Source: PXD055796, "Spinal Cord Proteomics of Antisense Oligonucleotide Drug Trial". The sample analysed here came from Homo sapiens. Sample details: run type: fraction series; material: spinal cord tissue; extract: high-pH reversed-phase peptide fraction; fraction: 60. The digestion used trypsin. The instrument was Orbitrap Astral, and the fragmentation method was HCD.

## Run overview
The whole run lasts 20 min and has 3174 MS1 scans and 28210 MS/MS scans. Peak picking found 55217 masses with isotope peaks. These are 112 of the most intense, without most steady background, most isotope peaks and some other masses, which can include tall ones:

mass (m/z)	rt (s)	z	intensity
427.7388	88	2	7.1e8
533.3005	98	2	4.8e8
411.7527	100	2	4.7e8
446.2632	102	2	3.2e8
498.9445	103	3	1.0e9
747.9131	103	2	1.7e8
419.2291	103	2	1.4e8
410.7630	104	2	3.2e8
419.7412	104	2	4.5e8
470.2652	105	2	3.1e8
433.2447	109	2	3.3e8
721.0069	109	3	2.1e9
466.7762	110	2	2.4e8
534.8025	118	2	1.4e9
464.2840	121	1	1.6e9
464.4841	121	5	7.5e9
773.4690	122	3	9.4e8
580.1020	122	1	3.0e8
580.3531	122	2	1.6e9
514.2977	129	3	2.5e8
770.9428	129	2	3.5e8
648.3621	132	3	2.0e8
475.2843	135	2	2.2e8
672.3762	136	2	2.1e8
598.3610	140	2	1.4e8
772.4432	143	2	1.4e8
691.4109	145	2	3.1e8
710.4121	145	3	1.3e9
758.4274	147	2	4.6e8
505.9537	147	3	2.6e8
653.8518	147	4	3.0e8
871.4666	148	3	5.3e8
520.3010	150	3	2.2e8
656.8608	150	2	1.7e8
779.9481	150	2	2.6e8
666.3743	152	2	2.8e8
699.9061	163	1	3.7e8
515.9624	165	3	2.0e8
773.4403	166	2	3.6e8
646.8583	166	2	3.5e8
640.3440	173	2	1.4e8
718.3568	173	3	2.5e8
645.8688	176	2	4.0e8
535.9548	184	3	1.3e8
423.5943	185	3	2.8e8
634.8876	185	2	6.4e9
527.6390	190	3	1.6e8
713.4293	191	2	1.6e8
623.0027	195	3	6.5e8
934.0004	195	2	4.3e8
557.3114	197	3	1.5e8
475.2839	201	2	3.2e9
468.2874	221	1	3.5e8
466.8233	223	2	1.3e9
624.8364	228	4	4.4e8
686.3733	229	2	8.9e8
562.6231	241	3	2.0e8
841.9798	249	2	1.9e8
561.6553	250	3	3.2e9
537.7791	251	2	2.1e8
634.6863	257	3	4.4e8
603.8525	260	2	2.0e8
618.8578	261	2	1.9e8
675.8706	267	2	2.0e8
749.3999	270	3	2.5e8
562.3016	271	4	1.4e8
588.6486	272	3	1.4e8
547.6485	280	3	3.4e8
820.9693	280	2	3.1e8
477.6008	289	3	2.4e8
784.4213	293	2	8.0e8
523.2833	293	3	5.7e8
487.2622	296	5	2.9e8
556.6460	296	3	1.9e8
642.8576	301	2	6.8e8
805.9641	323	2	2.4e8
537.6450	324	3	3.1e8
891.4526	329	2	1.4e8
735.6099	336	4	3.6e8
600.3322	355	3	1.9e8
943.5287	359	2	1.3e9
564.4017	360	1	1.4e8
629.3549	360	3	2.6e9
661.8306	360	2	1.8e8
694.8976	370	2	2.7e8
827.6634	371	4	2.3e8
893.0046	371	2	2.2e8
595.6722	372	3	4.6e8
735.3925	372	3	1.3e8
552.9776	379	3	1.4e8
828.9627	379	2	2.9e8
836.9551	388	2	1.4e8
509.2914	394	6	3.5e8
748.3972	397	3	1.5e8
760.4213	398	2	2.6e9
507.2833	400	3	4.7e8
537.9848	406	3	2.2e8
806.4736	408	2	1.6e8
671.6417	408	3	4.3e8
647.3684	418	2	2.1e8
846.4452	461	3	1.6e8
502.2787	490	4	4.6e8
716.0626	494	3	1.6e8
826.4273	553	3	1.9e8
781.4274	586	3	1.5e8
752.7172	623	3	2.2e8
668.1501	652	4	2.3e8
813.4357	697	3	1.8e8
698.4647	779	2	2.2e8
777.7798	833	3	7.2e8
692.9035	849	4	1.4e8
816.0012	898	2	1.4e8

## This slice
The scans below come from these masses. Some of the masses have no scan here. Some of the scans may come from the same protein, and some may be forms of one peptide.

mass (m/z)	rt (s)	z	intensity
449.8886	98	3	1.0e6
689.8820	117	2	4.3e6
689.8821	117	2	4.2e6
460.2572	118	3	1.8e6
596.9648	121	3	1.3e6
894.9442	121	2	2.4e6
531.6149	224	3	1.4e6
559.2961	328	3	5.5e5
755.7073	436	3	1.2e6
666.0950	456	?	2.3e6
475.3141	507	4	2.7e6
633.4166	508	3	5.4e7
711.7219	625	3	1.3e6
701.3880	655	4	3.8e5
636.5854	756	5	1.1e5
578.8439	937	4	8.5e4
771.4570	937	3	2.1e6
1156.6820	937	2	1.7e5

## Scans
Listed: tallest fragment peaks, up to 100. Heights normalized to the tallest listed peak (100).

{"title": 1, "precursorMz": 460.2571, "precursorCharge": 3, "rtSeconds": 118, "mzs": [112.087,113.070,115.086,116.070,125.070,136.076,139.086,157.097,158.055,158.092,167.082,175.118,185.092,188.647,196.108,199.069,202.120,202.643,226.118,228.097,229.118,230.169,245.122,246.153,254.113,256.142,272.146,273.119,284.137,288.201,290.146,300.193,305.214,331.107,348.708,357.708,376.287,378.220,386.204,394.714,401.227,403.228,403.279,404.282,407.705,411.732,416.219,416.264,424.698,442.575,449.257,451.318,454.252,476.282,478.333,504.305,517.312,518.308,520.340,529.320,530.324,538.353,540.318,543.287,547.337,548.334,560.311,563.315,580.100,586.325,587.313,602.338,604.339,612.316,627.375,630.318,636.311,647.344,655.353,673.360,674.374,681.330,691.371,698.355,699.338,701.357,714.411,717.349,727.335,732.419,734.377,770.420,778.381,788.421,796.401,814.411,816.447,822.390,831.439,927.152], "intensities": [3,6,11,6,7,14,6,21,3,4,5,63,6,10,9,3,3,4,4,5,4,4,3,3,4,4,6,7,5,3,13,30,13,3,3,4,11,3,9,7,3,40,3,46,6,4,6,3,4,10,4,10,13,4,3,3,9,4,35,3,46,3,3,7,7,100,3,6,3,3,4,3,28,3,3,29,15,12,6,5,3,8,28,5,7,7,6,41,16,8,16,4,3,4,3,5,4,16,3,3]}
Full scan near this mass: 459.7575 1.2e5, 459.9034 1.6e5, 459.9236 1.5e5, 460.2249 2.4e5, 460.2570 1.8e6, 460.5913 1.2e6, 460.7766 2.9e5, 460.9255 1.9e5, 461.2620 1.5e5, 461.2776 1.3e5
Identified fragments:
y1: 175.118
y2: 290.146
y3: 403.228
y3(2+): 202.120
y4: 560.311
y5: 647.344
y6: 734.377
y7: 831.439
y7(2+): 416.219
b1: 404.282
b3: 548.334
b5: 732.419
y1-NH3: 158.092
y2-NH3: 273.119
y3-NH3: 386.204
y4-NH3: 543.287
y4-NH3(2+): 272.146
y5-NH3: 630.318
y6-NH3: 717.349
y7-NH3: 814.411
y7-NH3(2+): 407.705
b3-H2O: 530.324
b4-H2O: 627.375
b5-H2O: 714.411
a1: 376.287
a3: 520.340
parent-H2O(3+): 454.252
int(SP-CO): 157.097
int(SP-H2O): 167.082
int(SP): 185.092
int(ID): 229.118
int(SR[Deamidated]): 245.122
imm R-NH3: 112.087
whole tag: 305.214
Candidate: [TMTpro]-VGSPSSR[Deamidated]IDR [90%]
Source protein: Acylphosphatase-2 (ACYP2, P14621)

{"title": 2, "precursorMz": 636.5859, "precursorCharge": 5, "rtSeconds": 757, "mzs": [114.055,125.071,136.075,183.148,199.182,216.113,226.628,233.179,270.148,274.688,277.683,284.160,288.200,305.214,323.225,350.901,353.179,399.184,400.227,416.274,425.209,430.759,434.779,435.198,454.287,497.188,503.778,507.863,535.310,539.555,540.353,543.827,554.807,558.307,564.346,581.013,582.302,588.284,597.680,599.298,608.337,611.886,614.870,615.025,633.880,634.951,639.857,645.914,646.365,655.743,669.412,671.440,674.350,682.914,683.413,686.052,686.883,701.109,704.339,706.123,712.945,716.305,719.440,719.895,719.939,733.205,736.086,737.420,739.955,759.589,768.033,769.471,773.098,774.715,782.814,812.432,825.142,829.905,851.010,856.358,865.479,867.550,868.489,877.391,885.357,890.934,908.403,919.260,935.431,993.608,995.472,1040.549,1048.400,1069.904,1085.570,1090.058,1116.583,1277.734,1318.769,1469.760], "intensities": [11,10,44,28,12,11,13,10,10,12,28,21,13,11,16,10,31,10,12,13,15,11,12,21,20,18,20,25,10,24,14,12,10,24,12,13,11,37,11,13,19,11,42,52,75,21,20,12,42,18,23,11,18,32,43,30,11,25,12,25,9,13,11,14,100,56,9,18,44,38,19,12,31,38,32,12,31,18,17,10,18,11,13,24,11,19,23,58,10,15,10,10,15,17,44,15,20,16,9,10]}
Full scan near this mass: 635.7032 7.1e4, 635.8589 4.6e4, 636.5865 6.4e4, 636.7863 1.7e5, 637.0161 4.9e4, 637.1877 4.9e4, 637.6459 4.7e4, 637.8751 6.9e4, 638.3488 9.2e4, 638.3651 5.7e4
Identified fragments:
y4(2+): 564.346
y5(2+): 614.870
y7(2+): 719.939
y8(2+): 769.471
y9(2+): 851.010
b2(2+): 434.779
b6(2+): 633.880
b7(2+): 683.413
b8(2+): 739.955
imm Y: 136.075
whole tag: 305.214
Candidate: [TMTpro]-MK[TMTpro]PLMGVIYVPLTDK[TMTpro]EK[TMTpro] [99%]
Source protein: Protein-L-isoaspartate(D-aspartate) O-methyltransferase (PCMT1, P22061)

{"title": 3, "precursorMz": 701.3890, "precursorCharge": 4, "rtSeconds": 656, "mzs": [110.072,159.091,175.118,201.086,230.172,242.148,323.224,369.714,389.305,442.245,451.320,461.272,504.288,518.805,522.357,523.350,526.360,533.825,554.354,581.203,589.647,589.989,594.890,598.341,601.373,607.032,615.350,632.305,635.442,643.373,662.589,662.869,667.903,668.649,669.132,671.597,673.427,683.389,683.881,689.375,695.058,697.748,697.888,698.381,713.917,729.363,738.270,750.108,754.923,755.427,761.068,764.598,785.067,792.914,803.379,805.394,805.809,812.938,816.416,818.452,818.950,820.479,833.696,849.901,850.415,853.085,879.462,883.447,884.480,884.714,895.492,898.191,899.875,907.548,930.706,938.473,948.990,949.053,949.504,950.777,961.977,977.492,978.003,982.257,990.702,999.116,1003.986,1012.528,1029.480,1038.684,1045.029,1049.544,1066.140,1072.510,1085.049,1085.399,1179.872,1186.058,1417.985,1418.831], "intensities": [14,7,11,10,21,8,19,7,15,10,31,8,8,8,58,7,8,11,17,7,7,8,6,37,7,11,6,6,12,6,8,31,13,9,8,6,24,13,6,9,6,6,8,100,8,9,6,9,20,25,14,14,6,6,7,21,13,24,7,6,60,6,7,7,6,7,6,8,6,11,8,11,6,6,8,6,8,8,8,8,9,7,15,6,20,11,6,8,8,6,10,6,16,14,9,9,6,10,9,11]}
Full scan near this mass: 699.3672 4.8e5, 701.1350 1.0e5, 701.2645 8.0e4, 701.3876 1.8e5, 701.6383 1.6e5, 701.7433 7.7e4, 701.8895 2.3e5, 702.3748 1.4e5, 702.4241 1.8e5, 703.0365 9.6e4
Identified fragments:
y1: 451.320
y2: 522.357
y3: 635.442
b4(2+): 533.825
b5(2+): 598.341
b6(2+): 662.869
b7(2+): 698.381
b8(2+): 754.923
b9(2+): 818.950
b10(2+): 884.480
b11(2+): 948.990
b7-H2O(2+): 689.375
b8(2+)+i: 755.427
Candidate: [TMTpro]-DVDK[TMTpro]EEALQMEAEALAK[TMTpro] [99%]
Source protein: Phosphatidylinositol 4-phosphate 3-kinase C2 domain-containing subunit alpha (PIK3C2A, O00443)

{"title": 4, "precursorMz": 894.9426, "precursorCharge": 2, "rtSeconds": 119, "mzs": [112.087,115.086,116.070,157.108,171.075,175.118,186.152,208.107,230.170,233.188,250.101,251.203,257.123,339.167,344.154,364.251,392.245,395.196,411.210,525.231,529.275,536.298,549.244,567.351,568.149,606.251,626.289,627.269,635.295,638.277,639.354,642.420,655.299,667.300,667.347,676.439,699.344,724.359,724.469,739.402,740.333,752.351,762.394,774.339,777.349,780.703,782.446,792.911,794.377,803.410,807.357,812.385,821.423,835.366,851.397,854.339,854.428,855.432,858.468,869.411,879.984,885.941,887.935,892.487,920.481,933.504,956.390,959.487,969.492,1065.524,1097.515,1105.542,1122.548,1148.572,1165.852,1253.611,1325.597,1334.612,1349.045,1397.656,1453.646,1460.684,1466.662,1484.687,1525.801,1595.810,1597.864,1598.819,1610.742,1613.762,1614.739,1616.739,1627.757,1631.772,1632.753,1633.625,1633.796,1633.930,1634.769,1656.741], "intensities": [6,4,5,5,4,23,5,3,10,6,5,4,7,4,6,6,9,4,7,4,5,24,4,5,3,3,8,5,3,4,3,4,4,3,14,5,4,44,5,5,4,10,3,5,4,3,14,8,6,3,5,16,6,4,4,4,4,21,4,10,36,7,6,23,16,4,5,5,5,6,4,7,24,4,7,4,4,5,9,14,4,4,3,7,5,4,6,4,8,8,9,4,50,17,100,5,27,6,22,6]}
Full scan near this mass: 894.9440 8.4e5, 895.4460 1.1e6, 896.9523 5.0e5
Identified fragments:
y1: 175.118
y5: 529.275
y7: 699.344
y8: 812.385
y9: 869.411
y11: 1065.524
y12: 1122.548
y13: 1253.611
y15: 1397.656
b1: 392.245
b3: 536.298
b4: 667.347
b5: 724.359
b6: 821.423
b7: 920.481
y1-H2O: 157.108
y3-NH3: 344.154
y8-H2O: 794.377
y9-H2O: 851.397
y12-NH3: 1105.542
b6-H2O: 803.410
b8-H2O: 959.487
a1: 364.251
a7: 892.487
parent-H2O(2+): 885.941
int(P[Oxidation]GPA): 339.167
int(P[Oxidation]GPAGE): 525.231
imm R-NH3: 112.087
Candidate: [TMTpro]-SGSMGPVGP[Oxidation]P[Oxidation]GPAGER [75%]
Source protein: Collagen alpha-1(XVI) chain (COL16A1, Q07092), if the peptide is right

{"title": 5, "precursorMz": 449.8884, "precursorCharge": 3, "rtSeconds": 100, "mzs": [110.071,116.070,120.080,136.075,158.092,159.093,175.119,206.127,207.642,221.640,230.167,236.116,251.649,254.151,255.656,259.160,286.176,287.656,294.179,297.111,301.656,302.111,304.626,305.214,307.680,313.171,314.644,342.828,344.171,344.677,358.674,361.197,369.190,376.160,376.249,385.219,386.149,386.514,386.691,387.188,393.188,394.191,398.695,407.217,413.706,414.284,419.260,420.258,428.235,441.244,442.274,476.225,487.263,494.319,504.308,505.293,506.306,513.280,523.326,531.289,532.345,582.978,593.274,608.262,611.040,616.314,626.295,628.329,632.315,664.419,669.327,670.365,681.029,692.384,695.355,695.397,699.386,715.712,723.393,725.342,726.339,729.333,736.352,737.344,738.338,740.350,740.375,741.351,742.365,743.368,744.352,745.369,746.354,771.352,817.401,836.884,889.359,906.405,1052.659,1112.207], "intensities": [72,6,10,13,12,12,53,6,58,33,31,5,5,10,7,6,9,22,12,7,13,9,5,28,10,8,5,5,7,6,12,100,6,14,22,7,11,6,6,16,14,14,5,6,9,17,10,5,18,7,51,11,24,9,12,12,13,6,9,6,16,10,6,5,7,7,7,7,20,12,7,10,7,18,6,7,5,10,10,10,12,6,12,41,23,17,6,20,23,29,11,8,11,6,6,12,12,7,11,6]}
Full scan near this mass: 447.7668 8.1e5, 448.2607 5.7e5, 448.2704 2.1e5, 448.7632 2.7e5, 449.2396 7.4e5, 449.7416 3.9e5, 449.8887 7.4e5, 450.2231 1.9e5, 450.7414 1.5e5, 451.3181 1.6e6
Identified fragments:
y1: 175.119
y2: 361.197
y3: 476.225
y5: 632.315
y6: 746.354
b1: 442.274
b1(2+): 221.640
b2(2+): 301.656
b3(2+): 358.674
b4(2+): 387.188
y1-NH3: 158.092
y2-NH3: 344.171
y6-NH3: 729.333
y7-NH3: 889.359
a1: 414.284
imm H: 110.071
imm W: 159.093
whole tag: 305.214
Candidate: [TMTpro]-HC[Carbamidomethyl]NGVDWR [99%]
Source protein: Eukaryotic translation initiation factor 3 subunit D (EIF3D, O15371)

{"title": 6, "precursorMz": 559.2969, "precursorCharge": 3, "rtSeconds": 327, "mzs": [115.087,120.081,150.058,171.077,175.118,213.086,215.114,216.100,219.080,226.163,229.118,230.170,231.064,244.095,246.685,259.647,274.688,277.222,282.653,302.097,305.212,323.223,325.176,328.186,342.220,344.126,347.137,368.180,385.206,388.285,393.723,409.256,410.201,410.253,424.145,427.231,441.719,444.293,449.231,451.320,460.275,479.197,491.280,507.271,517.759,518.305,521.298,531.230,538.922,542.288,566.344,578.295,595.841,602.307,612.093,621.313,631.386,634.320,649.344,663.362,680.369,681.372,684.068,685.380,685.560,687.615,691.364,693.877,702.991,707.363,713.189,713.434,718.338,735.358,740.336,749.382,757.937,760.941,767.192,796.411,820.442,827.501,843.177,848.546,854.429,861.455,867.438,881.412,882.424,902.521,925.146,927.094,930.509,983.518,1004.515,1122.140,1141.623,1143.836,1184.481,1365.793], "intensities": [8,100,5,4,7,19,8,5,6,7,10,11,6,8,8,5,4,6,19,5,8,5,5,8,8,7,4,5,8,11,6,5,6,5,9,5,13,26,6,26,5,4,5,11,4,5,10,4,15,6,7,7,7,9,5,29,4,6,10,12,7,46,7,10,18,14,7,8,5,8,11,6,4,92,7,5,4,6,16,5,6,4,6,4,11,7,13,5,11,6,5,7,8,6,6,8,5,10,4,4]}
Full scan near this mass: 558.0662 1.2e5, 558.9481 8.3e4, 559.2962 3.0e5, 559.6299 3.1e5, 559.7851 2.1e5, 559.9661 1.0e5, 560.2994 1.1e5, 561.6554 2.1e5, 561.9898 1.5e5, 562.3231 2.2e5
Identified fragments:
y1: 451.320
y1(2+): 226.163
y2: 566.344
y3: 681.372
b2: 507.271
b4: 621.313
b5: 735.358
b6: 882.424
y3-H2O: 663.362
a5: 707.363
a6: 854.429
imm F: 120.081
whole tag: 305.212
Candidate: [TMTpro]-SDGGNFLDDK[TMTpro] [99%]
Source protein: Testican-3 (SPOCK3, Q9BQ16)

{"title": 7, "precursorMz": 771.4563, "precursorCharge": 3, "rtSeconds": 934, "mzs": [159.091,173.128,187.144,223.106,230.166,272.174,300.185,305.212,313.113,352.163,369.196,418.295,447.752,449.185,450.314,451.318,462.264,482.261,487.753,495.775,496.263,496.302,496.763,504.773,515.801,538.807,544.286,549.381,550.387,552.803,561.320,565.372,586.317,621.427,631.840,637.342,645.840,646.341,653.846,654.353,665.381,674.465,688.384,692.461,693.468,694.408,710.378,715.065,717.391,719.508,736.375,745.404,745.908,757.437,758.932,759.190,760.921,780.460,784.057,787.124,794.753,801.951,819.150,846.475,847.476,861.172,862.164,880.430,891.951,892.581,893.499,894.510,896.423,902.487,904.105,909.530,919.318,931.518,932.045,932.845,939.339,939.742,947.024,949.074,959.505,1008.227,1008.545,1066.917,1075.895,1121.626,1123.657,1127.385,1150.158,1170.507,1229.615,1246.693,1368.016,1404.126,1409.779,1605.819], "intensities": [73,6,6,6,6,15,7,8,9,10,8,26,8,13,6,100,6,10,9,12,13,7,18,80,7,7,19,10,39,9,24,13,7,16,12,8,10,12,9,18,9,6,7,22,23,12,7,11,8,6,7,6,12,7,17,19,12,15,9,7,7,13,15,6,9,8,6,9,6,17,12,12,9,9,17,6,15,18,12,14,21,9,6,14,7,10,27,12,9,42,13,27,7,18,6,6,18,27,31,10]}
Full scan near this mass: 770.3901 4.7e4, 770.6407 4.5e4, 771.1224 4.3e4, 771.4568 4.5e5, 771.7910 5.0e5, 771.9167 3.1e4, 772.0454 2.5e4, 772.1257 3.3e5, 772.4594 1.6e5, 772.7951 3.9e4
Identified fragments:
y1: 451.318
y2: 550.387
y3: 621.427
y4: 692.461
y6: 892.581
b1: 418.295
b2: 565.372
b4: 780.460
b5: 894.510
b6: 1008.545
b7: 1121.626
imm W: 159.091
Candidate: [TMTpro]-IFNTNNLWISLAAVK[TMTpro] [99%]
Source protein: UTP--glucose-1-phosphate uridylyltransferase (UGP2, Q16851)

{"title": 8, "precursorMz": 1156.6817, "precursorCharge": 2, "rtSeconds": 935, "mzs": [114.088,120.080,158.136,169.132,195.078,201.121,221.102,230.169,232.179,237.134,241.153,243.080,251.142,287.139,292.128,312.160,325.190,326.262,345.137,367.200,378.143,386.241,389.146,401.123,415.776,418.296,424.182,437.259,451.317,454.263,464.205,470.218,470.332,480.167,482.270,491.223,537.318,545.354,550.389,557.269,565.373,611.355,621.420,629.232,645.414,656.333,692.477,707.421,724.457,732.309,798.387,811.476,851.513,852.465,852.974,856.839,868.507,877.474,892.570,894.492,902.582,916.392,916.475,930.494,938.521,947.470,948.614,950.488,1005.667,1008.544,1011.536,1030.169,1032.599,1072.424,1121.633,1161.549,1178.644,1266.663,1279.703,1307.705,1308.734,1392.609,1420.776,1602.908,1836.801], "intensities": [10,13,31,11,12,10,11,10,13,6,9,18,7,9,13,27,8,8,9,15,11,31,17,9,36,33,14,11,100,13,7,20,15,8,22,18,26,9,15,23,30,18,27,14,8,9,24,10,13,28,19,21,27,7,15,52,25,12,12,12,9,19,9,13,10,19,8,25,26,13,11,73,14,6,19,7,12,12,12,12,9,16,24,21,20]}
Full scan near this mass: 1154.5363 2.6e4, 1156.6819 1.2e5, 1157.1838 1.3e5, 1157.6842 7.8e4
Same neutral mass as scan 7, at another charge and at about the same time. Recurring here: scan 7's b2, b5, b6, b7, y1, y2, y3 and y6.
Identified fragments:
y1: 451.317
y2: 550.389
y3: 621.420
y6: 892.570
y7: 1005.667
b1: 418.296
b2: 565.373
b5: 894.492
b6: 1008.544
b7: 1121.633
b8: 1307.705
b9: 1420.776
b5-NH3: 877.474
b11-H2O: 1602.908
a8: 1279.703
imm F: 120.080
Candidate: [TMTpro]-IFNTNNLWISLAAVK[TMTpro] [99%]
Source protein: UTP--glucose-1-phosphate uridylyltransferase (UGP2, Q16851)

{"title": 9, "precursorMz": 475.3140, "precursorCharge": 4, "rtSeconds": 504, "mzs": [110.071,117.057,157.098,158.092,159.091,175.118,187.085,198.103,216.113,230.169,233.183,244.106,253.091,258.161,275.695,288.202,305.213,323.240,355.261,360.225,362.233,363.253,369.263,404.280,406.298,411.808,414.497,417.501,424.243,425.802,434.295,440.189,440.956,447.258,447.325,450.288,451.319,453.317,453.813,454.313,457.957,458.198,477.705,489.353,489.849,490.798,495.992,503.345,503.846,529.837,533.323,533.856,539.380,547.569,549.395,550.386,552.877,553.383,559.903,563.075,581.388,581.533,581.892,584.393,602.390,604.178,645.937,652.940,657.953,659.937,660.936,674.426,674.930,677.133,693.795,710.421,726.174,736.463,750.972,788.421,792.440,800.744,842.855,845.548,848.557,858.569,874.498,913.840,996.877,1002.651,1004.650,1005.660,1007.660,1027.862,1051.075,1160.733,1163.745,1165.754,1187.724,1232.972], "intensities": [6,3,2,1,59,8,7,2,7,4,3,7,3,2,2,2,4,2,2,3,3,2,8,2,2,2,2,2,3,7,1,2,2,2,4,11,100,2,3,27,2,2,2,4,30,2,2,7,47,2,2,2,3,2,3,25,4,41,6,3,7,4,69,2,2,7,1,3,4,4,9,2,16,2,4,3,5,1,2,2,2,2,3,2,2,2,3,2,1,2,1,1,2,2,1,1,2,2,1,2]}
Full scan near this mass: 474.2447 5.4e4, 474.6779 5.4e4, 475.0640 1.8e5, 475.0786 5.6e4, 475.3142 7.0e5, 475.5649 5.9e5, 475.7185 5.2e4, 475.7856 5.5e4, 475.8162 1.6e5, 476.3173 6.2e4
Identified fragments:
y1: 451.319
y2: 550.386
y2(2+): 275.695
y3: 736.463
b1(2+): 369.263
b2(2+): 425.802
b3(2+): 454.313
b4(2+): 503.846
b5(2+): 553.383
b6(2+): 581.892
b7(2+): 674.930
y1-NH3: 434.295
y3-NH3(2+): 360.225
int(GV): 157.098
int(GW-CO): 216.113
int(GW): 244.106
imm W: 159.091
whole tag: 305.213
Candidate: [TMTpro]-K[TMTpro]IGVVGWVK[TMTpro] [99%]
Source protein: Acylphosphatase-2 (ACYP2, P14621)

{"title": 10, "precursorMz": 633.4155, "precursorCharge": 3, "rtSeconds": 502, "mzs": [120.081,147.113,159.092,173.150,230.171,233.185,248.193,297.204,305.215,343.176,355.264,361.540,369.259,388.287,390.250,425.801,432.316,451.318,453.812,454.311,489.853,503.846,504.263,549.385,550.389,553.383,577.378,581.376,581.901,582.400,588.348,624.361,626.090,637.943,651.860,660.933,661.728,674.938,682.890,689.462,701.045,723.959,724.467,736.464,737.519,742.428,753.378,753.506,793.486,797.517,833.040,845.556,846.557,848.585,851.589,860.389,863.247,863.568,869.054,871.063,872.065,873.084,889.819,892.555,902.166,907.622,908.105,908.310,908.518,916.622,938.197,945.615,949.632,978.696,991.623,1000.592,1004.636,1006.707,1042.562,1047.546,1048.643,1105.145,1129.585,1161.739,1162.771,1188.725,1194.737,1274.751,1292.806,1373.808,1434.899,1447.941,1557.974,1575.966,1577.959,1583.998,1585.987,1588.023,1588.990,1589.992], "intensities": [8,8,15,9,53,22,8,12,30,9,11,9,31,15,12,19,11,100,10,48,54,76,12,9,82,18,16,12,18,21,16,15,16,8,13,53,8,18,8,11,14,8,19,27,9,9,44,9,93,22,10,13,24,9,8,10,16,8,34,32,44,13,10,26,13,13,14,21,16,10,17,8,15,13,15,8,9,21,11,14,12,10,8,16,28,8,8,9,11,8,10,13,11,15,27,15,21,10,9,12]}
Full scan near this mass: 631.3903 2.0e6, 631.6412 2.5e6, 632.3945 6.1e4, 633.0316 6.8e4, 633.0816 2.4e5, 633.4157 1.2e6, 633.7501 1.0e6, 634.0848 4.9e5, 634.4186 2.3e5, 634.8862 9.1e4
Same neutral mass as scan 9, at another charge and at about the same time. Recurring here: scan 9's b3(2+), b4(2+), b5(2+), b6(2+), b7(2+), y1, y2 and y3.
Identified fragments:
y1: 451.318
y2: 550.389
y3: 736.464
y4: 793.486
y5: 892.555
y6: 991.623
y7: 1048.643
y8: 1161.739
y8(2+): 581.376
b1: 737.519
b1(2+): 369.259
b2(2+): 425.801
b3: 907.622
b3(2+): 454.311
b4: 1006.707
b4(2+): 503.846
b5(2+): 553.383
b6: 1162.771
b6(2+): 581.901
b7(2+): 674.938
b8: 1447.941
b8(2+): 724.467
a4: 978.696
int(VGW): 343.176
imm W: 159.092
whole tag: 305.215
b6(2+)+i: 582.400
Candidate: [TMTpro]-K[TMTpro]IGVVGWVK[TMTpro] [99%]
Source protein: Acylphosphatase-2 (ACYP2, P14621)

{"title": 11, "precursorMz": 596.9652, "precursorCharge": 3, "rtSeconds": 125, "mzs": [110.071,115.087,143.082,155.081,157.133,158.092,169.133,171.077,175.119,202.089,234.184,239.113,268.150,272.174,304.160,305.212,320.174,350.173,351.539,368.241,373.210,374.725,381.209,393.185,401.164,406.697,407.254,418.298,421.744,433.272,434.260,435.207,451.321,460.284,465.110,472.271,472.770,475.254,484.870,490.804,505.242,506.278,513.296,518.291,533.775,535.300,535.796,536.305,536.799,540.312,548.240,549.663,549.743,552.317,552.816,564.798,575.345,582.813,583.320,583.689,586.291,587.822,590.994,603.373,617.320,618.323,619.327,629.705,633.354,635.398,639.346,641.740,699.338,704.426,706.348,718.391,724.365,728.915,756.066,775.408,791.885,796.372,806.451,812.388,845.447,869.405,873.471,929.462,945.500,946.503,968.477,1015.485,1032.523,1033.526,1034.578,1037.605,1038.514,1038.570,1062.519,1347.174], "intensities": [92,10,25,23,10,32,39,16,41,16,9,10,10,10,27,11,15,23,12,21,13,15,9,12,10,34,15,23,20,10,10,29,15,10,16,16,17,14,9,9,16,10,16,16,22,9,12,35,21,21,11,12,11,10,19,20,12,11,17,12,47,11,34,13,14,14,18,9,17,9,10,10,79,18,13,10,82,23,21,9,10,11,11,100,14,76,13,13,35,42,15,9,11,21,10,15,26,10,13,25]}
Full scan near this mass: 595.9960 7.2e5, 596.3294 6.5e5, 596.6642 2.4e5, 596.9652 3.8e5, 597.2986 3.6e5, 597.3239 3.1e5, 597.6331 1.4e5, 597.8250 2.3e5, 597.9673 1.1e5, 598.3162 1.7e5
Identified fragments:
y1: 175.119
y2: 304.160
y6: 586.291
y7: 699.338
y7(2+): 350.173
y8: 812.388
y8(2+): 406.697
y9: 869.405
y9(2+): 435.207
y10: 968.477
b3: 536.305
b5: 724.365
y1-NH3: 158.092
b3-H2O: 518.291
b5-H2O: 706.348
whole tag: 305.212
Candidate: [TMTpro]-SGSMGPVGP[Oxidation]P[Oxidation]GPAGER [90%]
Source protein: Collagen alpha-1(XVI) chain (COL16A1, Q07092)

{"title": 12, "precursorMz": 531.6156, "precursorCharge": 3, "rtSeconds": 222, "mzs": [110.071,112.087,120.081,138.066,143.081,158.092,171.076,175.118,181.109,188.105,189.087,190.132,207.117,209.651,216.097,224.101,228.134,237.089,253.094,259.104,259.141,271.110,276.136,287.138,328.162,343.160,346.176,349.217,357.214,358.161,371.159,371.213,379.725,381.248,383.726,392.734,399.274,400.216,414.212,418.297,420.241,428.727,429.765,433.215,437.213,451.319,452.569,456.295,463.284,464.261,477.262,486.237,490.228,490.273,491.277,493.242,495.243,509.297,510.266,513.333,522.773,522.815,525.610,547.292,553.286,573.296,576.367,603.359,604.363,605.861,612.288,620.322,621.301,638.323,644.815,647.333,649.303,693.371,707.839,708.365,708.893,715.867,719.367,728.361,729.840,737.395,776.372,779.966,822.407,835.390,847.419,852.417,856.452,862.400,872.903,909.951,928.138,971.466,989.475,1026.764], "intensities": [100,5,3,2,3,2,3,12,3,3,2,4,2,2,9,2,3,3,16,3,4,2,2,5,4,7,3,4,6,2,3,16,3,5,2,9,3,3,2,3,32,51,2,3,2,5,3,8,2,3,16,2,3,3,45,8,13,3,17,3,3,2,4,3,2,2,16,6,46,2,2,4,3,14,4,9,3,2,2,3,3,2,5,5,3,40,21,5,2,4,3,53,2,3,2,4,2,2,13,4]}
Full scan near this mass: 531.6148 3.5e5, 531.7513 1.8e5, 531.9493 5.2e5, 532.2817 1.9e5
Identified fragments:
y1: 175.118
y4: 510.266
y5: 638.323
y6: 737.395
y7: 852.417
y8: 989.475
y8(2+): 495.243
b1: 420.241
b2: 491.277
b3: 604.363
b4(2+): 371.213
b5: 856.452
b5(2+): 428.727
y1-NH3: 158.092
y2-NH3: 259.141
y3-NH3: 346.176
y4-NH3: 493.242
y5-NH3: 621.301
y7-NH3: 835.390
y8-H2O: 971.466
y8-H2O(2+): 486.237
a2: 463.284
a3: 576.367
parent-H2O(3+): 525.610
int(ST-H2O): 171.076
int(ST): 189.087
int(VQ): 228.134
int(HD): 253.094
int(QF): 276.136
int(DVQ): 343.160
int(ALHD): 437.213
int(DVQF): 490.228
imm H: 110.071
imm R-NH3: 112.087
imm F: 120.081
Candidate: [TMTpro]-DALHDVQFSTR [99%]
Source protein: Phosphatidylinositol 4-phosphate 3-kinase C2 domain-containing subunit alpha (PIK3C2A, O00443)

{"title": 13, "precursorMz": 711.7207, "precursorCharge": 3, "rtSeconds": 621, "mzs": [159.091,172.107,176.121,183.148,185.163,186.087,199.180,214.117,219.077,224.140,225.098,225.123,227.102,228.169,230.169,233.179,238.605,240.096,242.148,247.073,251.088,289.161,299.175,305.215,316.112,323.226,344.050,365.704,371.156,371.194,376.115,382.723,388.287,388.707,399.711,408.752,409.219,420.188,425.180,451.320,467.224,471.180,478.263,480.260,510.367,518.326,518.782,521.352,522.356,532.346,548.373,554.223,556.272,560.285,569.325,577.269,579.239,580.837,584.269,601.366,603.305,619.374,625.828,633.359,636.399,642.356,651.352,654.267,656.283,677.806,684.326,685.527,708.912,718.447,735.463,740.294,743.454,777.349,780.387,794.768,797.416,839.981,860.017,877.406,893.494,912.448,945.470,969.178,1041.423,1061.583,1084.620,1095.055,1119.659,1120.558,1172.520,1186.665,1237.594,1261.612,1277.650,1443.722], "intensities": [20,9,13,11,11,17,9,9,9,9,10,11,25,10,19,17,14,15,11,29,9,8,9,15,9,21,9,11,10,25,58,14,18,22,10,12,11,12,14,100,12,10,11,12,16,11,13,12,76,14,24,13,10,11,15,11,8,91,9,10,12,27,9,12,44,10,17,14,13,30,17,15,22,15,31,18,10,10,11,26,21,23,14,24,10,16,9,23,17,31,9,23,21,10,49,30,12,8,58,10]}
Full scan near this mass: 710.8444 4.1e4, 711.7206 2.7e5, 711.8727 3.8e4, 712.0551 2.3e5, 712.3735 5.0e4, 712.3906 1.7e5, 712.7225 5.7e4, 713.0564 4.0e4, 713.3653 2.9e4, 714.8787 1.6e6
Identified fragments:
y1: 451.320
y2: 522.356
y3: 636.399
y4: 735.463
b2: 242.148
b3: 371.194
b6: 684.326
b7: 797.416
b8: 912.448
b10: 1172.520
y3-NH3: 619.374
y4-NH3: 718.447
b2-H2O: 224.140
b2-NH3: 225.123
b7-NH3: 780.387
int(DME): 376.115
whole tag: 305.215
Candidate: LQEQNAIDMEIIVNAK[TMTpro] [99%]
Source protein: UTP--glucose-1-phosphate uridylyltransferase (UGP2, Q16851)

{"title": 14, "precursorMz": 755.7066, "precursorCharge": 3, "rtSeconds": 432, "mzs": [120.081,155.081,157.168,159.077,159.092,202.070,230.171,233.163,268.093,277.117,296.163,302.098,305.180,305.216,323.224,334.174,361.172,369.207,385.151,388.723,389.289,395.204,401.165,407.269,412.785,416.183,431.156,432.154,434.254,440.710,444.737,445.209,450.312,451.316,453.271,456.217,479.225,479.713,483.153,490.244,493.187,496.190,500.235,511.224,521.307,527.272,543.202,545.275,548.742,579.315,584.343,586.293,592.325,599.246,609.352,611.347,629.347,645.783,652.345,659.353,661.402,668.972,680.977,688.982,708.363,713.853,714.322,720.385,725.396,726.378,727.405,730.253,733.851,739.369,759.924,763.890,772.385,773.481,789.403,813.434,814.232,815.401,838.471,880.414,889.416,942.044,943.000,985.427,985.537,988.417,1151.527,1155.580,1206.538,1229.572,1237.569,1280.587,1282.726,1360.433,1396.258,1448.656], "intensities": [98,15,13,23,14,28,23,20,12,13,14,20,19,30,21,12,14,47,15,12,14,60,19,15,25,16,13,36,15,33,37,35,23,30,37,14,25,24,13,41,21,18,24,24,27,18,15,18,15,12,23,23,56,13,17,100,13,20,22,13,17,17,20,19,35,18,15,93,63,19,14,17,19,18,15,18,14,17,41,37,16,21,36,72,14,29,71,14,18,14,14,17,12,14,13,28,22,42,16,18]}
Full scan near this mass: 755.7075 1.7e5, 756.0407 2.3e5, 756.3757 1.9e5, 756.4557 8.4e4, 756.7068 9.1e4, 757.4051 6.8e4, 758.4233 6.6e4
Identified fragments:
y1: 451.316
y2: 611.347
y3: 725.396
y4: 838.471
y5: 985.537
b1: 434.254
b3: 592.325
b4: 720.385
b5: 880.414
b8: 1151.527
b9: 1280.587
y3-NH3: 708.363
int(GDE): 302.098
int(VGDE): 401.165
int(C[Carbamidomethyl]VGD): 432.154
imm F: 120.081
whole tag: 305.216
Candidate: [TMTpro]-ESAQC[Carbamidomethyl]VGDEFLNC[Carbamidomethyl]K[TMTpro] [99%]
Source protein: Sorting nexin-8 (SNX8, Q9Y5X2)

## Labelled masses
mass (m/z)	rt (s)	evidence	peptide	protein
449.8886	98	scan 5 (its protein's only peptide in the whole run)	[TMTpro]-HC[Carbamidomethyl]NGVDWR	EIF3D (rests on one peptide)
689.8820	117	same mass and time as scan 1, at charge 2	[TMTpro]-VGSPSSR[Deamidated]IDR	ACYP2
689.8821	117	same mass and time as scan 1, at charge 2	[TMTpro]-VGSPSSR[Deamidated]IDR	ACYP2
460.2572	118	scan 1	[TMTpro]-VGSPSSR[Deamidated]IDR	ACYP2
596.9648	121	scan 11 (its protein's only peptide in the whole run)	[TMTpro]-SGSMGPVGP[Oxidation]P[Oxidation]GPAGER	COL16A1 (rests on one peptide)
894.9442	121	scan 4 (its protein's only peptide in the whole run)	[TMTpro]-SGSMGPVGP[Oxidation]P[Oxidation]GPAGER (uncertain)	COL16A1, if the peptide is right (rests on one peptide)
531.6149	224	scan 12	[TMTpro]-DALHDVQFSTR	PIK3C2A
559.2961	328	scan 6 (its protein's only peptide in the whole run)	[TMTpro]-SDGGNFLDDK[TMTpro]	SPOCK3 (rests on one peptide)
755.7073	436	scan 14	[TMTpro]-ESAQC[Carbamidomethyl]VGDEFLNC[Carbamidomethyl]K[TMTpro]	SNX8
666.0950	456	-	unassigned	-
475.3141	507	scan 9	[TMTpro]-K[TMTpro]IGVVGWVK[TMTpro]	ACYP2
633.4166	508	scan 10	[TMTpro]-K[TMTpro]IGVVGWVK[TMTpro]	ACYP2
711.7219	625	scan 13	LQEQNAIDMEIIVNAK[TMTpro]	UGP2
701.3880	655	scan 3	[TMTpro]-DVDK[TMTpro]EEALQMEAEALAK[TMTpro]	PIK3C2A
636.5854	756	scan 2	[TMTpro]-MK[TMTpro]PLMGVIYVPLTDK[TMTpro]EK[TMTpro]	PCMT1
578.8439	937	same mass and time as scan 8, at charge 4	[TMTpro]-IFNTNNLWISLAAVK[TMTpro]	UGP2
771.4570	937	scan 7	[TMTpro]-IFNTNNLWISLAAVK[TMTpro]	UGP2
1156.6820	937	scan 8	[TMTpro]-IFNTNNLWISLAAVK[TMTpro]	UGP2

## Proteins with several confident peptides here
- Scans 1, 9 and 10: 2 peptides of Acylphosphatase-2 (ACYP2, P14621). These scans cover residues 33-41 and 69-78 of its 99 residues.
- Scans 3 and 12: 2 peptides of Phosphatidylinositol 4-phosphate 3-kinase C2 domain-containing subunit alpha (PIK3C2A, O00443). These scans cover residues 25-41 and 1016-1026 of its 1686 residues.
- Scans 7, 8 and 13: 2 peptides of UTP--glucose-1-phosphate uridylyltransferase (UGP2, Q16851). These scans cover residues 326-340 and 342-357 of its 508 residues.